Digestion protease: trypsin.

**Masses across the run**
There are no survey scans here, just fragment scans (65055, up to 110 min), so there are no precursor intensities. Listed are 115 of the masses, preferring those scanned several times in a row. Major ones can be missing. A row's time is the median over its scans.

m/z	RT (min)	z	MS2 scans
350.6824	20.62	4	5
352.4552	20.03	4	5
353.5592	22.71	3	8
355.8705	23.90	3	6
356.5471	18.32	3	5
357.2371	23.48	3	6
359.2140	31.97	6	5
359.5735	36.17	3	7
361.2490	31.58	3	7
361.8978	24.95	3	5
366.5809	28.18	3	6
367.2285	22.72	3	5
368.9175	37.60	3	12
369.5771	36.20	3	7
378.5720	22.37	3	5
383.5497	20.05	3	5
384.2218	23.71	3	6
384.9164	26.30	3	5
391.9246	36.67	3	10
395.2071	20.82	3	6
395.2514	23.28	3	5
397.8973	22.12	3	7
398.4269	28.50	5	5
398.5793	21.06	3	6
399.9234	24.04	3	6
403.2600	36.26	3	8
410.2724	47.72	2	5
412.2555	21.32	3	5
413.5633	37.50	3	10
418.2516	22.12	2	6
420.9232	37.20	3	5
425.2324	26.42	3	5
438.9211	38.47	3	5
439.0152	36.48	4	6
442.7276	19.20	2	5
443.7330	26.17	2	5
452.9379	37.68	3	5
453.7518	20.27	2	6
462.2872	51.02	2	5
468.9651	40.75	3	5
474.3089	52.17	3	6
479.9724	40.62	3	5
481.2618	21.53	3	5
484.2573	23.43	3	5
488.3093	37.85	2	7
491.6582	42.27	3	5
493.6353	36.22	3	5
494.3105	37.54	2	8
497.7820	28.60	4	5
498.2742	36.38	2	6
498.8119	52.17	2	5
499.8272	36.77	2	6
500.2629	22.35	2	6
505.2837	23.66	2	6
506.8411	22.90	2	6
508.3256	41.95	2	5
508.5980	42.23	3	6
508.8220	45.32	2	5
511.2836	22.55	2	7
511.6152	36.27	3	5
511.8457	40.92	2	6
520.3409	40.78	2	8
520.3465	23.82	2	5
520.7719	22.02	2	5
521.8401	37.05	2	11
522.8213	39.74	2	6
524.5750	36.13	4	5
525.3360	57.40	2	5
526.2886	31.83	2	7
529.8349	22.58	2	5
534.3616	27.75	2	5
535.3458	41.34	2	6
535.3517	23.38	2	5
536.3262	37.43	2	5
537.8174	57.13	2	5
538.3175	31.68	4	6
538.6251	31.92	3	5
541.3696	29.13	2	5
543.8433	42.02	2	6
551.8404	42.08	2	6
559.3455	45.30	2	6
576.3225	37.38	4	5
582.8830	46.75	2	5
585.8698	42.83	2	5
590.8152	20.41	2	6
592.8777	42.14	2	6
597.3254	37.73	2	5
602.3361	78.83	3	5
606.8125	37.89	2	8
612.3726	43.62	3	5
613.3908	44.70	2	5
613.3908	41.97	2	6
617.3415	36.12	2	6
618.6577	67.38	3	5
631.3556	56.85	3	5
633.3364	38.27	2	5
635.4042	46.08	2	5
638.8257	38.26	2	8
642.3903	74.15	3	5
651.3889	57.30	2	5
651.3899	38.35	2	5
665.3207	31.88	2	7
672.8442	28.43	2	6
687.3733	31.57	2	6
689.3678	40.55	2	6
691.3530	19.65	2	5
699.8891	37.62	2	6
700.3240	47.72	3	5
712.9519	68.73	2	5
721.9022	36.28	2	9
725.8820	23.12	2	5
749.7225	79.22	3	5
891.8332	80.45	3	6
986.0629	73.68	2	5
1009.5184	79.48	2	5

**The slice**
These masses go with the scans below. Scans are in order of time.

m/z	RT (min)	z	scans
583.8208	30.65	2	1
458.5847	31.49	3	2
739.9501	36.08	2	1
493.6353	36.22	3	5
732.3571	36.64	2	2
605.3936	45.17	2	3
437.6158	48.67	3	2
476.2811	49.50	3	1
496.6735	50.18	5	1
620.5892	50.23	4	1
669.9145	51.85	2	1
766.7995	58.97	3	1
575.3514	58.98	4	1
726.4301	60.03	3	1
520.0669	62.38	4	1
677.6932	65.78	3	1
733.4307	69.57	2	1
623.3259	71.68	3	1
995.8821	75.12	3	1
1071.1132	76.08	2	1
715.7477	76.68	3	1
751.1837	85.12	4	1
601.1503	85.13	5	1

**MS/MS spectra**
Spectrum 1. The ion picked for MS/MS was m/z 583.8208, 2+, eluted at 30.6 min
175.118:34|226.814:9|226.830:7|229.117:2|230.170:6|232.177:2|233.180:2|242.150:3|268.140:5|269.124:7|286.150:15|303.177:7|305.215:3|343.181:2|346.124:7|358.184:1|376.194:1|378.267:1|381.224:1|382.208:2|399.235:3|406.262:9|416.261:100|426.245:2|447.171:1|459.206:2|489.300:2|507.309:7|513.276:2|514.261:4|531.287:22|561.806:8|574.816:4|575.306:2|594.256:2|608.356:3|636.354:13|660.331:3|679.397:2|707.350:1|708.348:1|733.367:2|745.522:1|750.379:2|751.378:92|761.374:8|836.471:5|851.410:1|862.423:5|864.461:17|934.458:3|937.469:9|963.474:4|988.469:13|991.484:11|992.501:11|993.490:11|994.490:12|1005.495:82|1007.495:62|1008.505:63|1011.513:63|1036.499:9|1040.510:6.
Labelled peaks: 175.12 (y1), 303.18 (y2), 416.26 (y3), 531.29 (y4), 660.33 (y5), 761.37 (y6), 406.26 (b1), 507.31 (b2), 636.35 (b3), 751.38 (b4), 864.46 (b5), 286.15 (y2-NH3), 399.24 (y3-NH3), 513.28 (y4-H2O), 514.26 (y4-NH3), 489.30 (b2-H2O), 733.37 (b4-H2O), 378.27 (a1), 608.36 (a3), 836.47 (a5), 574.82 (p-H2O 2+), 575.31 (p-NH3 2+), 229.12 (int DI), 242.15 (int IQ), 346.12 (int TED), 459.21 (int TEDI), 305.22 (whole tag)
Peptide call: [TMTpro]-TTEDIQR [almost certain, 99%]

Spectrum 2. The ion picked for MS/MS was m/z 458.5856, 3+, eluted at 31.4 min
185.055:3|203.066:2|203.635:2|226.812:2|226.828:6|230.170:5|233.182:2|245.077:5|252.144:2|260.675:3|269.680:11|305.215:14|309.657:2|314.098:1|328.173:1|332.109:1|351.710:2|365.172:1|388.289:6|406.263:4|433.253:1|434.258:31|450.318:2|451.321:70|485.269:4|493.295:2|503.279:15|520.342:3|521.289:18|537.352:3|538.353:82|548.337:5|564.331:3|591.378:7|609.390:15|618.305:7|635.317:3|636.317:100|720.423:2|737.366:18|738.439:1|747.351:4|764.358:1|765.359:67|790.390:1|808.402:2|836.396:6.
Labelled peaks: 451.32 (y1), 538.35 (y2), 269.68 (y2 2+), 609.39 (y3), 738.44 (y4), 434.26 (b1), 521.29 (b2), 636.32 (b3), 765.36 (b4), 836.40 (b5), 520.34 (y2-H2O), 260.68 (y2-H2O 2+), 591.38 (y3-H2O), 720.42 (y4-H2O), 503.28 (b2-H2O), 618.31 (b3-H2O), 747.35 (b4-H2O), 406.26 (a1), 493.30 (a2), 737.37 (a4), 808.40 (a5), 185.06 (int SD-H2O), 203.07 (int SD), 245.08 (int DE), 314.10 (int SDE-H2O), 332.11 (int SDE), 305.22 (whole tag)
Peptide call: [TMTpro]-ESDEASK[TMTpro] [almost certain, 99%]

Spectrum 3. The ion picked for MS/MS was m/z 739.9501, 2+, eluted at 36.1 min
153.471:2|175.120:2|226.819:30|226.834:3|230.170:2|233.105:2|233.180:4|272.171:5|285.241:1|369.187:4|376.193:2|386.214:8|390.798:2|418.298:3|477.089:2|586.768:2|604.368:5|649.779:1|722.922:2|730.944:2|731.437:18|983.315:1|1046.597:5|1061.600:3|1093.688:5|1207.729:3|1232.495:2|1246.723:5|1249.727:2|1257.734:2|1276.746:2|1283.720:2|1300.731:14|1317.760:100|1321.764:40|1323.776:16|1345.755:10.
Labelled peaks: 175.12 (y1), 272.17 (y2), 386.21 (y3), 1061.60 (y6), 418.30 (b1), 1093.69 (b4), 1207.73 (b5), 604.37 (b5 2+), 369.19 (y3-NH3), 730.94 (p-H2O 2+), 731.44 (p-NH3 2+)
Peptide call: [TMTpro]-LK[TMTpro]NENPR [highly likely, 90%]

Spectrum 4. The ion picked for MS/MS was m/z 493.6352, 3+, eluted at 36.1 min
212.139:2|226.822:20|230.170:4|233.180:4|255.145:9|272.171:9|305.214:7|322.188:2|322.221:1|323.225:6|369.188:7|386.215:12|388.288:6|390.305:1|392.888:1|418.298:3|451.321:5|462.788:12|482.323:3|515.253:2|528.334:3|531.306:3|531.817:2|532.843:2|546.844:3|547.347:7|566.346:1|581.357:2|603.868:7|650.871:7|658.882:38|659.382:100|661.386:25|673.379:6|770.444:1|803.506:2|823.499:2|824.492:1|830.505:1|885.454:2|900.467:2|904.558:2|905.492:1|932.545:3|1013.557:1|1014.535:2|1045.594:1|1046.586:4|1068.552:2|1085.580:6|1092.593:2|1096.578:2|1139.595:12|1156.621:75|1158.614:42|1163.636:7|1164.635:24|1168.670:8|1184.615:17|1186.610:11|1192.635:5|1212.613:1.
The same neutral mass as scan 3, at another charge and at about the same time. Shared peaks include that scan's b1, y2 and y3.
Labelled peaks: 272.17 (y2), 386.22 (y3), 515.25 (y4), 531.31 (y6 2+), 418.30 (b1), 547.35 (b4 2+), 255.15 (y2-NH3), 369.19 (y3-NH3), 390.31 (a1), 305.21 (whole tag)
Peptide call: [TMTpro]-LK[TMTpro]NENPR [highly likely, 90%]

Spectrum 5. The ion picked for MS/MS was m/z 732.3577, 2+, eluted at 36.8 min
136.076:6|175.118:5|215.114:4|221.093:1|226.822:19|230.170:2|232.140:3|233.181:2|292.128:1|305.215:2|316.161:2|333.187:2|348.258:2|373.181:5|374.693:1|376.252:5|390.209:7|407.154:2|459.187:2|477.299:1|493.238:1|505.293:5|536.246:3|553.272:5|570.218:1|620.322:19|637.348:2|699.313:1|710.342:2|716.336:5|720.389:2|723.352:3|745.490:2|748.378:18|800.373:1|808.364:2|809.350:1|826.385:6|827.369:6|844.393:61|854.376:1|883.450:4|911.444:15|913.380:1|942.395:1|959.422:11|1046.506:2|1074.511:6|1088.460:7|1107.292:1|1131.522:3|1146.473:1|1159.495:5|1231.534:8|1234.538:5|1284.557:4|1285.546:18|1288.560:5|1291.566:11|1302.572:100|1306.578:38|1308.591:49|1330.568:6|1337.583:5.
Labelled peaks: 175.12 (y1), 232.14 (y2), 333.19 (y3), 390.21 (y4), 553.27 (y5), 716.34 (y6), 844.39 (y7), 959.42 (y8), 1088.46 (y9), 376.25 (b1), 505.29 (b2), 620.32 (b3), 748.38 (b4), 911.44 (b5), 1074.51 (b6), 1131.52 (b7), 215.11 (y2-NH3), 316.16 (y3-NH3), 373.18 (y4-NH3), 536.25 (y5-NH3), 699.31 (y6-NH3), 826.39 (y7-H2O), 827.37 (y7-NH3), 942.40 (y8-NH3), 348.26 (a1), 477.30 (a2), 720.39 (a4), 883.45 (a5), 1046.51 (a6), 723.35 (p-H2O 2+), 221.09 (int YG), 292.13 (int QY), 407.15 (int N[Deamidated]QY), 570.22 (int N[Deamidated]QYY), 136.08 (Imm-Y), 305.22 (whole tag)
Peptide call: [TMTpro]-AEN[Deamidated]QYYGTGR [almost certain, 99%]

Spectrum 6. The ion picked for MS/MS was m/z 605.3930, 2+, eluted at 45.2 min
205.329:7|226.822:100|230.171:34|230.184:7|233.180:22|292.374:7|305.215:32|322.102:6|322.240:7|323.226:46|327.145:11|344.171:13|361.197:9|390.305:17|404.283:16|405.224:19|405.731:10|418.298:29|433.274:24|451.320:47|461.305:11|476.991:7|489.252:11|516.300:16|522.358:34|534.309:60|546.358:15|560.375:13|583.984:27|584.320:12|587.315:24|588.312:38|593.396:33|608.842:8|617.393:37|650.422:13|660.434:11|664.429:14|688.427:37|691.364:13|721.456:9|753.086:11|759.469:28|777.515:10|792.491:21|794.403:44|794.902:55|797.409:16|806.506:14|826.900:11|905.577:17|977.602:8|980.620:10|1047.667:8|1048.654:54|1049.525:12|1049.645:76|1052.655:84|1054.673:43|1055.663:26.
Labelled peaks: 451.32 (y1), 522.36 (y2), 593.40 (y3), 777.52 (y5), 433.27 (b2), 617.39 (b4), 688.43 (b5), 759.47 (b6), 660.43 (a5), 305.22 (whole tag)
Peptide call: [TMTpro]-GAALAAK[TMTpro] [more likely than not, 65%]; or [TMTpro]-GALAAAK[TMTpro] [less likely, 25%]

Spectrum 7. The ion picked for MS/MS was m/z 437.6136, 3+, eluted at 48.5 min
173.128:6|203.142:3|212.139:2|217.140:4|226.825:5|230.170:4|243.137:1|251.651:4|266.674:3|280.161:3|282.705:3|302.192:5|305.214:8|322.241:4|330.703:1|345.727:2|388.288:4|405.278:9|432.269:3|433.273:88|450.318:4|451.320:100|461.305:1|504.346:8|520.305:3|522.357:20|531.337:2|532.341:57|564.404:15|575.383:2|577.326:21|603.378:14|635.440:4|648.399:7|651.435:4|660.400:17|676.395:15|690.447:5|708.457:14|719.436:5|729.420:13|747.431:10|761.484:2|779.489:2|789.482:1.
Labelled peaks: 451.32 (y1), 564.40 (y2), 282.71 (y2 2+), 651.44 (y3), 708.46 (y4), 779.49 (y5), 433.27 (b1), 532.34 (b2), 603.38 (b3), 660.40 (b4), 747.43 (b5), 690.45 (y4-H2O), 345.73 (y4-H2O 2+), 761.48 (y5-H2O), 729.42 (b5-H2O), 405.28 (a1), 504.35 (a2), 575.38 (a3), 719.44 (a5), 305.21 (whole tag)
Peptide call: [TMTpro]-QVAGSLK[TMTpro] [almost certain, 99%]

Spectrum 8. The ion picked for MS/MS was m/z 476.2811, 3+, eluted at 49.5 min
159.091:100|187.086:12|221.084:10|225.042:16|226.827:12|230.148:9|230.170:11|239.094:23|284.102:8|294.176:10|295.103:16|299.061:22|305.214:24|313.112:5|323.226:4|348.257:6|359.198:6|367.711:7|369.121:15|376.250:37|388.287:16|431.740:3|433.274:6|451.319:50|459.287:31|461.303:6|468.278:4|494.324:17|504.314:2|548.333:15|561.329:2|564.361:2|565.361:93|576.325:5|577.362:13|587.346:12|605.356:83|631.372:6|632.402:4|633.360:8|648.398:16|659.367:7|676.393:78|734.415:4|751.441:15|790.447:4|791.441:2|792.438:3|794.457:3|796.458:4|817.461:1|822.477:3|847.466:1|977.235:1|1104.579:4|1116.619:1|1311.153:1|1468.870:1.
Labelled peaks: 451.32 (y1), 565.36 (y2), 751.44 (y3), 822.48 (y4), 376.25 (b1), 605.36 (b3), 676.39 (b4), 548.33 (y2-NH3), 734.42 (y3-NH3), 367.71 (y3-NH3 2+), 459.29 (b2-H2O), 587.35 (b3-H2O), 659.37 (b4-NH3), 348.26 (a1), 577.36 (a3), 648.40 (a4), 159.09 (Imm-W), 305.21 (whole tag)
Peptide call: [TMTpro]-ATQAWNK[TMTpro] [almost certain, 98%]

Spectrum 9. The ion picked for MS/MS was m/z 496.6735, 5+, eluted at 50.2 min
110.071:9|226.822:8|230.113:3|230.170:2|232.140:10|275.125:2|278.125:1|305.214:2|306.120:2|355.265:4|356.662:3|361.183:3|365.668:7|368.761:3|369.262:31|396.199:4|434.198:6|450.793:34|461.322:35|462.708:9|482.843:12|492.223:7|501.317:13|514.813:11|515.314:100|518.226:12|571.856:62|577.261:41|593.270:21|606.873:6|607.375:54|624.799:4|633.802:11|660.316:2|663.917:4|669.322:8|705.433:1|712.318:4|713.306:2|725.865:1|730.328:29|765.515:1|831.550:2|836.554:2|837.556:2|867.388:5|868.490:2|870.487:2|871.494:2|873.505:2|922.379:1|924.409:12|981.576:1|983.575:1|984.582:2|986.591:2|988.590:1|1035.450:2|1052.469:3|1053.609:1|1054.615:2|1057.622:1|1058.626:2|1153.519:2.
Labelled peaks: 232.14 (y2), 361.18 (y3), 492.22 (y4), 593.27 (y5), 730.33 (y6), 365.67 (y6 2+), 867.39 (y7), 434.20 (y7 2+), 924.41 (y8), 462.71 (y8 2+), 1052.47 (y9), 1153.52 (y10), 577.26 (y10 2+), 633.80 (y11 2+), 669.32 (y12 2+), 725.87 (y13 2+), 369.26 (b1 2+), 450.79 (b2 2+), 515.31 (b3 2+), 571.86 (b4 2+), 607.38 (b5 2+), 663.92 (b6 2+), 712.32 (y6-H2O), 713.31 (y6-NH3), 356.66 (y6-H2O 2+), 1035.45 (y9-NH3), 518.23 (y9-NH3 2+), 624.80 (y11-H2O 2+), 660.32 (y12-H2O 2+), 705.43 (b7-H2O 2+), 230.11 (int TQ), 275.13 (int HH), 110.07 (Imm-H), 305.21 (whole tag)
Peptide call: [TMTpro]-K[TMTpro]YELAITQGHHTMEGR [almost certain, 99%]

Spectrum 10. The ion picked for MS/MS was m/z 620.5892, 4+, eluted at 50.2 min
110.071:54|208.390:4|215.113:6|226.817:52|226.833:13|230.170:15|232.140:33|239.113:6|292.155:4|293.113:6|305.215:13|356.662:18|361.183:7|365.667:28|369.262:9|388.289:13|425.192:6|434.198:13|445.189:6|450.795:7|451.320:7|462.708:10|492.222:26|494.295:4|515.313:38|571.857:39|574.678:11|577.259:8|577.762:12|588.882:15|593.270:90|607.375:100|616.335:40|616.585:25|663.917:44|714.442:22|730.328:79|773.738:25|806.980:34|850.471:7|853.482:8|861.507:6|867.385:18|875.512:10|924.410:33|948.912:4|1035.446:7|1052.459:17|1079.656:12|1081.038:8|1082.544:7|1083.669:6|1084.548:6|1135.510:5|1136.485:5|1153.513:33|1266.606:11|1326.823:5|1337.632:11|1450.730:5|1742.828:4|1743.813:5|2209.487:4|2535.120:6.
Same neutral mass as scan 9, in a different charge state and at about the same time. Recurring here: that scan's y6 2+, y7, y7 2+, y8, y8 2+, y9, y10 and y10 2+.
Labelled peaks: 232.14 (y2), 361.18 (y3), 492.22 (y4), 593.27 (y5), 730.33 (y6), 365.67 (y6 2+), 867.39 (y7), 434.20 (y7 2+), 924.41 (y8), 462.71 (y8 2+), 1052.46 (y9), 1153.51 (y10), 577.26 (y10 2+), 1266.61 (y11), 1337.63 (y12), 1450.73 (y13), 1742.83 (y15), 369.26 (b1 2+), 450.80 (b2 2+), 515.31 (b3 2+), 571.86 (b4 2+), 607.38 (b5 2+), 1326.82 (b6), 663.92 (b6 2+), 714.44 (b7 2+), 806.98 (b9 2+), 875.51 (b10 2+), 215.11 (y2-NH3), 356.66 (y6-H2O 2+), 425.19 (y7-H2O 2+), 1035.45 (y9-NH3), 1135.51 (y10-H2O), 1136.49 (y10-NH3), 616.34 (p-NH3 4+), 239.11 (int HT), 293.11 (int YE), 110.07 (Imm-H), 305.22 (whole tag), 616.59 (p-NH3 4+ 13C)
Peptide call: [TMTpro]-K[TMTpro]YELAITQGHHTMEGR [almost certain, 99%]

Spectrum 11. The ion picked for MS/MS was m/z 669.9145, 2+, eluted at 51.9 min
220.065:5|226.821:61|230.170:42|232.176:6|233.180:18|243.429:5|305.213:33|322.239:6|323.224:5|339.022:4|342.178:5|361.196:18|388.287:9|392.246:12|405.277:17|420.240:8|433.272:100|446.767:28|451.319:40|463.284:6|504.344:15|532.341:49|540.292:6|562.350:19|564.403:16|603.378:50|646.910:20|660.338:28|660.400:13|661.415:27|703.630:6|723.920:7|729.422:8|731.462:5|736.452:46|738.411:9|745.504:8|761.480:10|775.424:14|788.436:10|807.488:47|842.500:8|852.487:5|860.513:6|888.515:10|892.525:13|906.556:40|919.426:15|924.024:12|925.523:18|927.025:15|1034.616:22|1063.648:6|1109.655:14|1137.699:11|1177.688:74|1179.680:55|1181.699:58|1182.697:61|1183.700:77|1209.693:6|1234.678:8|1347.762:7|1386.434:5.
Compared with scan 7, the neutral mass is about 28.00 Da heavier. The peaks in common include that scan's b1, b2, b3, b4, y1 and y2. Shifted by that mass: that scan's b5 to 775.42, y4 to 736.45, y5 to 807.49.
Labelled peaks: 451.32 (y1), 564.40 (y2), 736.45 (y4), 807.49 (y5), 906.56 (y6), 433.27 (b1), 532.34 (b2), 603.38 (b3), 660.40 (b4), 775.42 (b5), 888.52 (b6), 661.42 (y3-H2O), 405.28 (a1), 504.34 (a2), 860.51 (a6), 305.21 (whole tag)
Peptide call: [TMTpro]-QVAGS[Formyl]LK[TMTpro] [highly likely, 90%]

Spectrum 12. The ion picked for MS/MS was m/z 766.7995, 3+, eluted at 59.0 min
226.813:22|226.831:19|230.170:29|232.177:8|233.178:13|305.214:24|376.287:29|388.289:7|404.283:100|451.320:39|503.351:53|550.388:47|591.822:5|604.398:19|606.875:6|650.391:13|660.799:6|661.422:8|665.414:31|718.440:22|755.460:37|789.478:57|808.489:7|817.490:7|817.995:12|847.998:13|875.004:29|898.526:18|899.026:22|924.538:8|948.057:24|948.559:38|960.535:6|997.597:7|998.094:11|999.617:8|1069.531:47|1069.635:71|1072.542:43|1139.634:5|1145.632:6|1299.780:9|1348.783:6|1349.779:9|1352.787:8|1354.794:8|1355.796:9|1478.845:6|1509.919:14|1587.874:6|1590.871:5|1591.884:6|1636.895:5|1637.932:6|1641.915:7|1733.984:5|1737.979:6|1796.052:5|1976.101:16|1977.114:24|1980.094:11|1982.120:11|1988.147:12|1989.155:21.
Labelled peaks: 451.32 (y1), 550.39 (y2), 665.41 (y3), 606.88 (y5 2+), 1299.78 (y6), 650.39 (y6 2+), 1509.92 (y8), 755.46 (y8 2+), 848.00 (y11 2+), 1796.05 (y12), 898.53 (y12 2+), 948.06 (y13 2+), 404.28 (b1), 503.35 (b2), 604.40 (b3), 661.42 (b4), 718.44 (b5), 789.48 (b6), 999.62 (b8), 817.49 (b11 2+), 875.00 (b12 2+), 924.54 (b13 2+), 808.49 (b11-H2O 2+), 376.29 (a1), 960.54 (int PISK[TMTpro]DD), 305.21 (whole tag), 818.00 (b11 2+ 13C), 899.03 (y12 2+ 13C), 948.56 (y13 2+ 13C)
Peptide call: [TMTpro]-VVTGGAPISK[TMTpro]DDVK[TMTpro] [almost certain, 99%]

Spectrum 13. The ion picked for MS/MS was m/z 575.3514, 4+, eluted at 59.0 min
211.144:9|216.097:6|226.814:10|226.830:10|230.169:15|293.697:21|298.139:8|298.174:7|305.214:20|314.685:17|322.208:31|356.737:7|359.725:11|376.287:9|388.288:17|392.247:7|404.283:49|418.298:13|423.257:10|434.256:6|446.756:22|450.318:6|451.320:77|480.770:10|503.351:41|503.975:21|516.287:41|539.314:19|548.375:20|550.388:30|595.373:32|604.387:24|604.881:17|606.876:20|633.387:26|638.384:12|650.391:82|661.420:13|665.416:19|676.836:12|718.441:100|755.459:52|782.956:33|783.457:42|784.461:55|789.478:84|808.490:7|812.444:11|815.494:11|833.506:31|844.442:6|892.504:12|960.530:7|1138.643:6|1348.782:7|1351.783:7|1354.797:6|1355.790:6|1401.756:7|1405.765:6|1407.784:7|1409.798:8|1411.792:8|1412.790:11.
Same neutral mass as scan 12, at another charge and at about the same time. Shared peaks include that scan's b5, b6, y1, y2, y3, y5 2+, y6 2+ and y8 2+.
Labelled peaks: 451.32 (y1), 550.39 (y2), 665.42 (y3), 606.88 (y5 2+), 650.39 (y6 2+), 755.46 (y8 2+), 503.98 (y8 3+), 404.28 (b1), 503.35 (b2), 661.42 (b4), 718.44 (b5), 789.48 (b6), 808.49 (b11-H2O 2+), 376.29 (a1), 211.14 (int PI), 216.10 (int TGG), 298.17 (int PIS), 960.53 (int PISK[TMTpro]DD), 305.21 (whole tag)
Peptide call: [TMTpro]-VVTGGAPISK[TMTpro]DDVK[TMTpro] [almost certain, 99%]
Looks chimeric with: [TMTpro]-LNTLSPAEGSK[TMTpro], charge 3, m/z 575.67; its peaks: 595.37 (y3), 633.39 (b3), 833.51 (b5), 892.50 (y6)

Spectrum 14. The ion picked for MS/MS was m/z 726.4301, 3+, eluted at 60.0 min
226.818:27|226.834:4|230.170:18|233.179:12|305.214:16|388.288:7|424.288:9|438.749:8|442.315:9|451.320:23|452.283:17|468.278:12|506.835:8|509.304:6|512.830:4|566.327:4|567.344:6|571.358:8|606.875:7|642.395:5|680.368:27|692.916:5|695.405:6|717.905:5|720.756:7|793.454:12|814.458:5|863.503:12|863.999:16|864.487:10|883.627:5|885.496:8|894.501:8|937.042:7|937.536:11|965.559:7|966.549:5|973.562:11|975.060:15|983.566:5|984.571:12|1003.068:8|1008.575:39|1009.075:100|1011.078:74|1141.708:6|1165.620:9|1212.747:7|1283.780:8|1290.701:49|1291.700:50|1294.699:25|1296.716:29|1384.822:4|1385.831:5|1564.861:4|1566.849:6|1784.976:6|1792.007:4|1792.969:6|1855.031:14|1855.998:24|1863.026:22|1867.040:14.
Labelled peaks: 451.32 (y1), 883.63 (y2), 442.32 (y2 2+), 506.84 (y3 2+), 1141.71 (y4), 571.36 (y4 2+), 1212.75 (y5), 606.88 (y5 2+), 1283.78 (y6), 642.40 (y6 2+), 1384.82 (y7), 692.92 (y7 2+), 863.50 (y11 2+), 452.28 (b1), 509.30 (b2), 566.33 (b3), 680.37 (b4), 793.45 (b5), 894.50 (b6), 1165.62 (b9), 424.29 (a1), 720.76 (p-NH3 3+), 305.21 (whole tag), 864.00 (y11 2+ 13C), 1385.83 (y7 13C)
Peptide call: [TMTpro]-FGGNLTAAEEK[TMTpro]K[TMTpro] [almost certain, 99%]

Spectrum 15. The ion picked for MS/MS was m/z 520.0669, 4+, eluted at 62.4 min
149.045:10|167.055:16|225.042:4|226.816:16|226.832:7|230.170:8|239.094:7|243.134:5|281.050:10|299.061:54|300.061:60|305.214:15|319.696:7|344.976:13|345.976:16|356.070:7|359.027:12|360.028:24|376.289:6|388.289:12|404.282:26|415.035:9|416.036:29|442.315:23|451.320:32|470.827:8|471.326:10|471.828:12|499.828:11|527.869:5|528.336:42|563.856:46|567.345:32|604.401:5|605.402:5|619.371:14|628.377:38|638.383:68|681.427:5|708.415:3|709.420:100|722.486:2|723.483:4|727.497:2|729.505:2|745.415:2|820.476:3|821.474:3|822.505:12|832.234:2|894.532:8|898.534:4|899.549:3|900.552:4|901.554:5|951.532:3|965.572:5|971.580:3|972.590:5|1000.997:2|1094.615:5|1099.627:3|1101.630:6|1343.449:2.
Labelled peaks: 451.32 (y1), 563.86 (y4 2+), 628.38 (y5 2+), 404.28 (b1), 604.40 (b3), 822.51 (b5), 619.37 (y5-H2O 2+), 376.29 (a1), 305.21 (whole tag)
Peptide call: [TMTpro]-VSIAFEDK[TMTpro]QK[TMTpro] [highly likely, 95%]

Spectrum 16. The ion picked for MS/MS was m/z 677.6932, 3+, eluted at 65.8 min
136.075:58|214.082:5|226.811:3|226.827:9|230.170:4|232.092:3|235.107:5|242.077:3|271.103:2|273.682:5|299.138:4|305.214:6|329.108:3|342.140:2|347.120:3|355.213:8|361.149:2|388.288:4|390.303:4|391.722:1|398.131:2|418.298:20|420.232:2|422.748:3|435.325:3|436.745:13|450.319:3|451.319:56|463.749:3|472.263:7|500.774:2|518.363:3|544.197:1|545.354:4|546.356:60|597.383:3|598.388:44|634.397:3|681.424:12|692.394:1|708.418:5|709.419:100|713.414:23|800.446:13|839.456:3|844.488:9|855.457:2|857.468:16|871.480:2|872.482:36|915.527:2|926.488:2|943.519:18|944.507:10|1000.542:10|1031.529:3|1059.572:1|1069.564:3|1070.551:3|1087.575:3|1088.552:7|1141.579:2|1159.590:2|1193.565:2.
Labelled peaks: 451.32 (y1), 598.39 (y2), 713.41 (y3), 800.45 (y4), 857.47 (y5), 944.51 (y6), 1031.53 (y7), 1088.55 (y8), 1159.59 (y9), 418.30 (b1), 546.36 (b2), 709.42 (b3), 872.48 (b4), 943.52 (b5), 1000.54 (b6), 1087.58 (b7), 391.72 (y4-H2O 2+), 839.46 (y5-H2O), 420.23 (y5-H2O 2+), 463.75 (y6-H2O 2+), 1141.58 (y9-H2O), 692.39 (b3-NH3), 855.46 (b4-NH3), 926.49 (b5-NH3), 1069.56 (b7-H2O), 1070.55 (b7-NH3), 390.30 (a1), 518.36 (a2), 681.42 (a3), 844.49 (a4), 915.53 (a5), 1059.57 (a7), 214.08 (int GSS-H2O), 232.09 (int GSS), 235.11 (int YA), 347.12 (int SGSD), 136.08 (Imm-Y), 305.21 (whole tag)
Peptide call: [TMTpro]-LQYYAGSSGSDFK[TMTpro] [almost certain, 99%]

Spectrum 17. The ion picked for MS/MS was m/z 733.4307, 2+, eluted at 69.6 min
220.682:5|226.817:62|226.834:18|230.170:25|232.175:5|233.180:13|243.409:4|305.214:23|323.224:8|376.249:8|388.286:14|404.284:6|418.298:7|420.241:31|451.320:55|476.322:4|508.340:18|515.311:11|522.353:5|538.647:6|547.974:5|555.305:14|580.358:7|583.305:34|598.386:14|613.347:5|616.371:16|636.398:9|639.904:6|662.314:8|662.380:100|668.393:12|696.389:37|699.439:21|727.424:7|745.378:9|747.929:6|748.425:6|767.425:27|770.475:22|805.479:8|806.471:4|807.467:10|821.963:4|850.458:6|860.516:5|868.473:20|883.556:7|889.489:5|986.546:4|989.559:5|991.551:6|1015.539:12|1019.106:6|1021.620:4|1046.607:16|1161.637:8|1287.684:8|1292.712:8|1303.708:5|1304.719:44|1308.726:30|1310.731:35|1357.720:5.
Labelled peaks: 451.32 (y1), 598.39 (y2), 699.44 (y3), 770.48 (y4), 883.56 (y5), 420.24 (b1), 583.31 (b2), 696.39 (b3), 767.43 (b4), 868.47 (b5), 1015.54 (b6), 850.46 (b5-H2O), 555.31 (a2), 668.39 (a3), 305.21 (whole tag)
Peptide call: [TMTpro]-DYIATFK[TMTpro] [almost certain, 99%]

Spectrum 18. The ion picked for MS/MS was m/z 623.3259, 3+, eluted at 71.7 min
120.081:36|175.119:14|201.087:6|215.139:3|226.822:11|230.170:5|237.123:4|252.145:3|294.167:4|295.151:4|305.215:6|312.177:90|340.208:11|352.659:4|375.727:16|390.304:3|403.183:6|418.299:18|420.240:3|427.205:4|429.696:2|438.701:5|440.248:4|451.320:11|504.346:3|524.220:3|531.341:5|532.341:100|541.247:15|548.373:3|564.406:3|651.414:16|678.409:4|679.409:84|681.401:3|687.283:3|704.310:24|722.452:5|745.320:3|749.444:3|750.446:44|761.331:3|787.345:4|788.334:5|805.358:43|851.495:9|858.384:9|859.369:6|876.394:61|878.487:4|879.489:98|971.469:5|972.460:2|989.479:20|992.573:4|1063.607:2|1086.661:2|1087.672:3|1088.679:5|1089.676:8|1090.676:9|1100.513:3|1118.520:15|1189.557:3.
Labelled peaks: 175.12 (y1), 312.18 (y2), 427.21 (y3), 541.25 (y4), 704.31 (y5), 352.66 (y5 2+), 805.36 (y6), 403.18 (y6 2+), 876.39 (y7), 438.70 (y7 2+), 989.48 (y8), 1118.52 (y9), 1189.56 (y10), 418.30 (b1), 532.34 (b2), 679.41 (b3), 750.45 (b4), 879.49 (b5), 992.57 (b6), 1063.61 (b7), 294.17 (y2-H2O), 295.15 (y2-NH3), 524.22 (y4-NH3), 687.28 (y5-NH3), 787.35 (y6-H2O), 788.33 (y6-NH3), 858.38 (y7-H2O), 859.37 (y7-NH3), 429.70 (y7-H2O 2+), 971.47 (y8-H2O), 972.46 (y8-NH3), 1100.51 (y9-H2O), 390.30 (a1), 504.35 (a2), 651.41 (a3), 722.45 (a4), 851.50 (a5), 201.09 (int AE), 120.08 (Imm-F), 305.22 (whole tag)
Peptide call: [TMTpro]-LNFAEIATYNDHR [almost certain, 99%]

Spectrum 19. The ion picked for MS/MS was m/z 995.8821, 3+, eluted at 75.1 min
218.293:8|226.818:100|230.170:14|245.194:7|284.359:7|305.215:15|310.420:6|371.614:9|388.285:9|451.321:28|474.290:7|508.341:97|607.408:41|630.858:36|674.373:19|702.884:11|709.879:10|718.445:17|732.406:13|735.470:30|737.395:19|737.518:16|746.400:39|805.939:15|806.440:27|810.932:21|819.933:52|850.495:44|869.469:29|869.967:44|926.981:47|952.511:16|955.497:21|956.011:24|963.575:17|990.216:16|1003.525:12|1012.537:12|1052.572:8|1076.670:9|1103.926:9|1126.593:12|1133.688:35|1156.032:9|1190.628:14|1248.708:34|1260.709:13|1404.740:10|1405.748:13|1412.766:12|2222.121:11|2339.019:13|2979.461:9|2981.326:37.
Labelled peaks: 451.32 (y1), 508.34 (y2), 607.41 (y3), 735.47 (y4), 850.50 (y5), 963.58 (y6), 1076.67 (y7), 1133.69 (y8), 1248.71 (y9), 737.52 (b1), 1260.71 (b6), 630.86 (b6 2+), 674.37 (b7 2+), 702.88 (b8 2+), 746.40 (b9 2+), 819.93 (b10 2+), 869.47 (b11 2+), 926.98 (b12 2+), 955.50 (b13 2+), 718.45 (y4-NH3), 737.40 (b9-H2O 2+), 810.93 (b10-H2O 2+), 1003.53 (b14-NH3 2+), 990.22 (p-NH3 3+), 305.22 (whole tag), 869.97 (b11 2+ 13C)
Peptide call: [TMTpro]-K[TMTpro]YGTSDSGSFVN[Deamidated]GLLDQVGK[TMTpro] [almost certain, 99%]

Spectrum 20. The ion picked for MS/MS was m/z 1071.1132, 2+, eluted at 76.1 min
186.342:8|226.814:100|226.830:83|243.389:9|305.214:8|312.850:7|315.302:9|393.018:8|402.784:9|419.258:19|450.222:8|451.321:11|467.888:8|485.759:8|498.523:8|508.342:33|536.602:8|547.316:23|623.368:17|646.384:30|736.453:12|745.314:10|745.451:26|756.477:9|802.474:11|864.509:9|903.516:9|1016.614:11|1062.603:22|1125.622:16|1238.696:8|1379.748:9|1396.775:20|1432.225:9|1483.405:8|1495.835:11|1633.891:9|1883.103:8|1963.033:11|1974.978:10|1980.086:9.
Labelled peaks: 451.32 (y1), 508.34 (y2), 623.37 (y3), 736.45 (y4), 864.51 (y5), 1125.62 (y7), 1238.70 (y8), 1396.78 (y10), 1495.84 (y11), 419.26 (b1), 547.32 (b2), 646.38 (b3), 745.45 (b4), 802.47 (b5), 903.52 (b6), 1016.61 (b7), 1633.89 (b12), 1379.75 (y10-NH3), 1062.60 (p-NH3 2+), 305.21 (whole tag)
Peptide call: [TMTpro]-NQVVGTINFQLDGK[TMTpro] [almost certain, 99%]

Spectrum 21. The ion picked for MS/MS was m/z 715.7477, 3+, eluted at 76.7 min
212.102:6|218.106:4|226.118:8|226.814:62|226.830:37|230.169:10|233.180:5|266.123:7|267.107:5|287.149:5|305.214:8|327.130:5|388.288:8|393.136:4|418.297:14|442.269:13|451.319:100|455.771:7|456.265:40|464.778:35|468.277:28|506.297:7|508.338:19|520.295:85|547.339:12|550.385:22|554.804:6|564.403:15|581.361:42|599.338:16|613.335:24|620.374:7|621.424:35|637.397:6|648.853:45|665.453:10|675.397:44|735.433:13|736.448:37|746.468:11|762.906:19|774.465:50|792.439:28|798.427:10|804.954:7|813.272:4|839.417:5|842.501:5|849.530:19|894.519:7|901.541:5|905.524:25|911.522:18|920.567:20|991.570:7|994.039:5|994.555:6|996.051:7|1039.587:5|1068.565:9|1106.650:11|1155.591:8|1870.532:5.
Labelled peaks: 451.32 (y1), 550.39 (y2), 621.42 (y3), 736.45 (y4), 849.53 (y5), 920.57 (y6), 1106.65 (y7), 418.30 (b1), 547.34 (b2), 675.40 (b3), 774.47 (b4), 911.52 (b5), 456.27 (b5 2+), 1039.59 (b6), 520.30 (b6 2+), 613.34 (b7 2+), 648.85 (b8 2+), 762.91 (b10 2+), 798.43 (b11 2+), 746.47 (a4), 266.12 (int HQ), 305.21 (whole tag)
Peptide call: [TMTpro]-LEQVHQWAIDAVK[TMTpro] [almost certain, 99%]
Looks chimeric with: [TMTpro]-YIPGFADSPNDTIK[TMTpro], charge 3, m/z 716.06; its peaks: 564.40 (y2), 581.36 (b2), 665.45 (y3), 735.43 (b4), 894.52 (y5), 991.57 (y6), 1068.57 (b7), 1155.59 (b8)

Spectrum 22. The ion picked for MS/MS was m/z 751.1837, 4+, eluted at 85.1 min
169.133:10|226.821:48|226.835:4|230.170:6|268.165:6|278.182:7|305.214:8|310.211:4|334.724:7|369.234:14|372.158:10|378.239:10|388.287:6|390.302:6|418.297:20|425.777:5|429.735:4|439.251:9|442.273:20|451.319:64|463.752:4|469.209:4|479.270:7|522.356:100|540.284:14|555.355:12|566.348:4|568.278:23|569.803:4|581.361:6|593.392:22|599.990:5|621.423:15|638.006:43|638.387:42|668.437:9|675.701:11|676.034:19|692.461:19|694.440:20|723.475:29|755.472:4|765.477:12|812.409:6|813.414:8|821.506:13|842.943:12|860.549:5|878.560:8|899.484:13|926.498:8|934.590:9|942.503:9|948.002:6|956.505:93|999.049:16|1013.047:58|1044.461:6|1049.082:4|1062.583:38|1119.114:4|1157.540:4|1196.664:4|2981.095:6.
Labelled peaks: 451.32 (y1), 522.36 (y2), 593.39 (y3), 694.44 (y4), 765.48 (y5), 878.56 (y6), 442.27 (b1), 555.36 (b2), 278.18 (b2 2+), 668.44 (b3), 334.72 (b3 2+), 755.47 (b4), 378.24 (b4 2+), 842.94 (b12 2+), 899.48 (b13 2+), 599.99 (b13 3+), 956.51 (b14 2+), 638.01 (b14 3+), 1013.05 (b15 2+), 675.70 (b15 3+), 1062.58 (b16 2+), 1119.11 (b17 2+), 860.55 (y6-H2O), 369.23 (b4-H2O 2+), 425.78 (b5-H2O 2+), 305.21 (whole tag), 676.03 (b15 3+ 13C)
Peptide call: [TMTpro]-HIISIN[Deamidated]DLSRDDLNLVLATAAK[TMTpro] [highly likely, 90%]

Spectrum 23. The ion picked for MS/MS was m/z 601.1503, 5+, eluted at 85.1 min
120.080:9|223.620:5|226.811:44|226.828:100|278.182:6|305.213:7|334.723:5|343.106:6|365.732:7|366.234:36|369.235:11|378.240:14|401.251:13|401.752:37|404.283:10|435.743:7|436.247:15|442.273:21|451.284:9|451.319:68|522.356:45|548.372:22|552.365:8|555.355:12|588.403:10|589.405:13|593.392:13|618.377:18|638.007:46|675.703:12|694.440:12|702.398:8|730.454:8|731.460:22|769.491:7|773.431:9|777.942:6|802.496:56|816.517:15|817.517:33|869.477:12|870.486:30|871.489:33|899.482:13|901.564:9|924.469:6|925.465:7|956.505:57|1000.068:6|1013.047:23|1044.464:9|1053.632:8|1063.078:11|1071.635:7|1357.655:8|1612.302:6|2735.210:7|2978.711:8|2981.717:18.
Same neutral mass as scan 22, in a different charge state and at about the same time. The peaks in common include that scan's b14 2+, b14 3+, b15 2+, b15 3+, y1, y2, y3 and y4.
Labelled peaks: 451.32 (y1), 522.36 (y2), 593.39 (y3), 694.44 (y4), 442.27 (b1), 555.36 (b2), 278.18 (b2 2+), 334.72 (b3 2+), 378.24 (b4 2+), 899.48 (b13 2+), 956.51 (b14 2+), 638.01 (b14 3+), 1013.05 (b15 2+), 675.70 (b15 3+), 369.24 (b4-H2O 2+), 305.21 (whole tag)
Peptide call: [TMTpro]-HIISIN[Deamidated]DLSRDDLNLVLATAAK[TMTpro] [highly likely, 85%]

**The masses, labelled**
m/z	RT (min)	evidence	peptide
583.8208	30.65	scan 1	[TMTpro]-TTEDIQR
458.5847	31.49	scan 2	[TMTpro]-ESDEASK[TMTpro]
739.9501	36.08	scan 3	[TMTpro]-LK[TMTpro]NENPR
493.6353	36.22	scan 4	[TMTpro]-LK[TMTpro]NENPR
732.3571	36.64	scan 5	[TMTpro]-AEN[Deamidated]QYYGTGR
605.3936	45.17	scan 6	[TMTpro]-GAALAAK[TMTpro] (uncertain)
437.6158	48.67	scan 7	[TMTpro]-QVAGSLK[TMTpro]
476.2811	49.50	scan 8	[TMTpro]-ATQAWNK[TMTpro]
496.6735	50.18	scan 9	[TMTpro]-K[TMTpro]YELAITQGHHTMEGR
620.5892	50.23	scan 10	[TMTpro]-K[TMTpro]YELAITQGHHTMEGR
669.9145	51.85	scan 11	[TMTpro]-QVAGS[Formyl]LK[TMTpro]
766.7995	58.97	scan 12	[TMTpro]-VVTGGAPISK[TMTpro]DDVK[TMTpro]
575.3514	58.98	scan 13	[TMTpro]-VVTGGAPISK[TMTpro]DDVK[TMTpro]
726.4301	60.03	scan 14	[TMTpro]-FGGNLTAAEEK[TMTpro]K[TMTpro]
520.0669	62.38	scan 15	[TMTpro]-VSIAFEDK[TMTpro]QK[TMTpro]
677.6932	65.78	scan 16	[TMTpro]-LQYYAGSSGSDFK[TMTpro]
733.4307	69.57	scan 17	[TMTpro]-DYIATFK[TMTpro]
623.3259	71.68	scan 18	[TMTpro]-LNFAEIATYNDHR
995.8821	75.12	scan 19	[TMTpro]-K[TMTpro]YGTSDSGSFVN[Deamidated]GLLDQVGK[TMTpro]
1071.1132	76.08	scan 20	[TMTpro]-NQVVGTINFQLDGK[TMTpro]
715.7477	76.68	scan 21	[TMTpro]-LEQVHQWAIDAVK[TMTpro]
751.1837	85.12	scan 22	[TMTpro]-HIISIN[Deamidated]DLSRDDLNLVLATAAK[TMTpro]
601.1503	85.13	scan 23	[TMTpro]-HIISIN[Deamidated]DLSRDDLNLVLATAAK[TMTpro]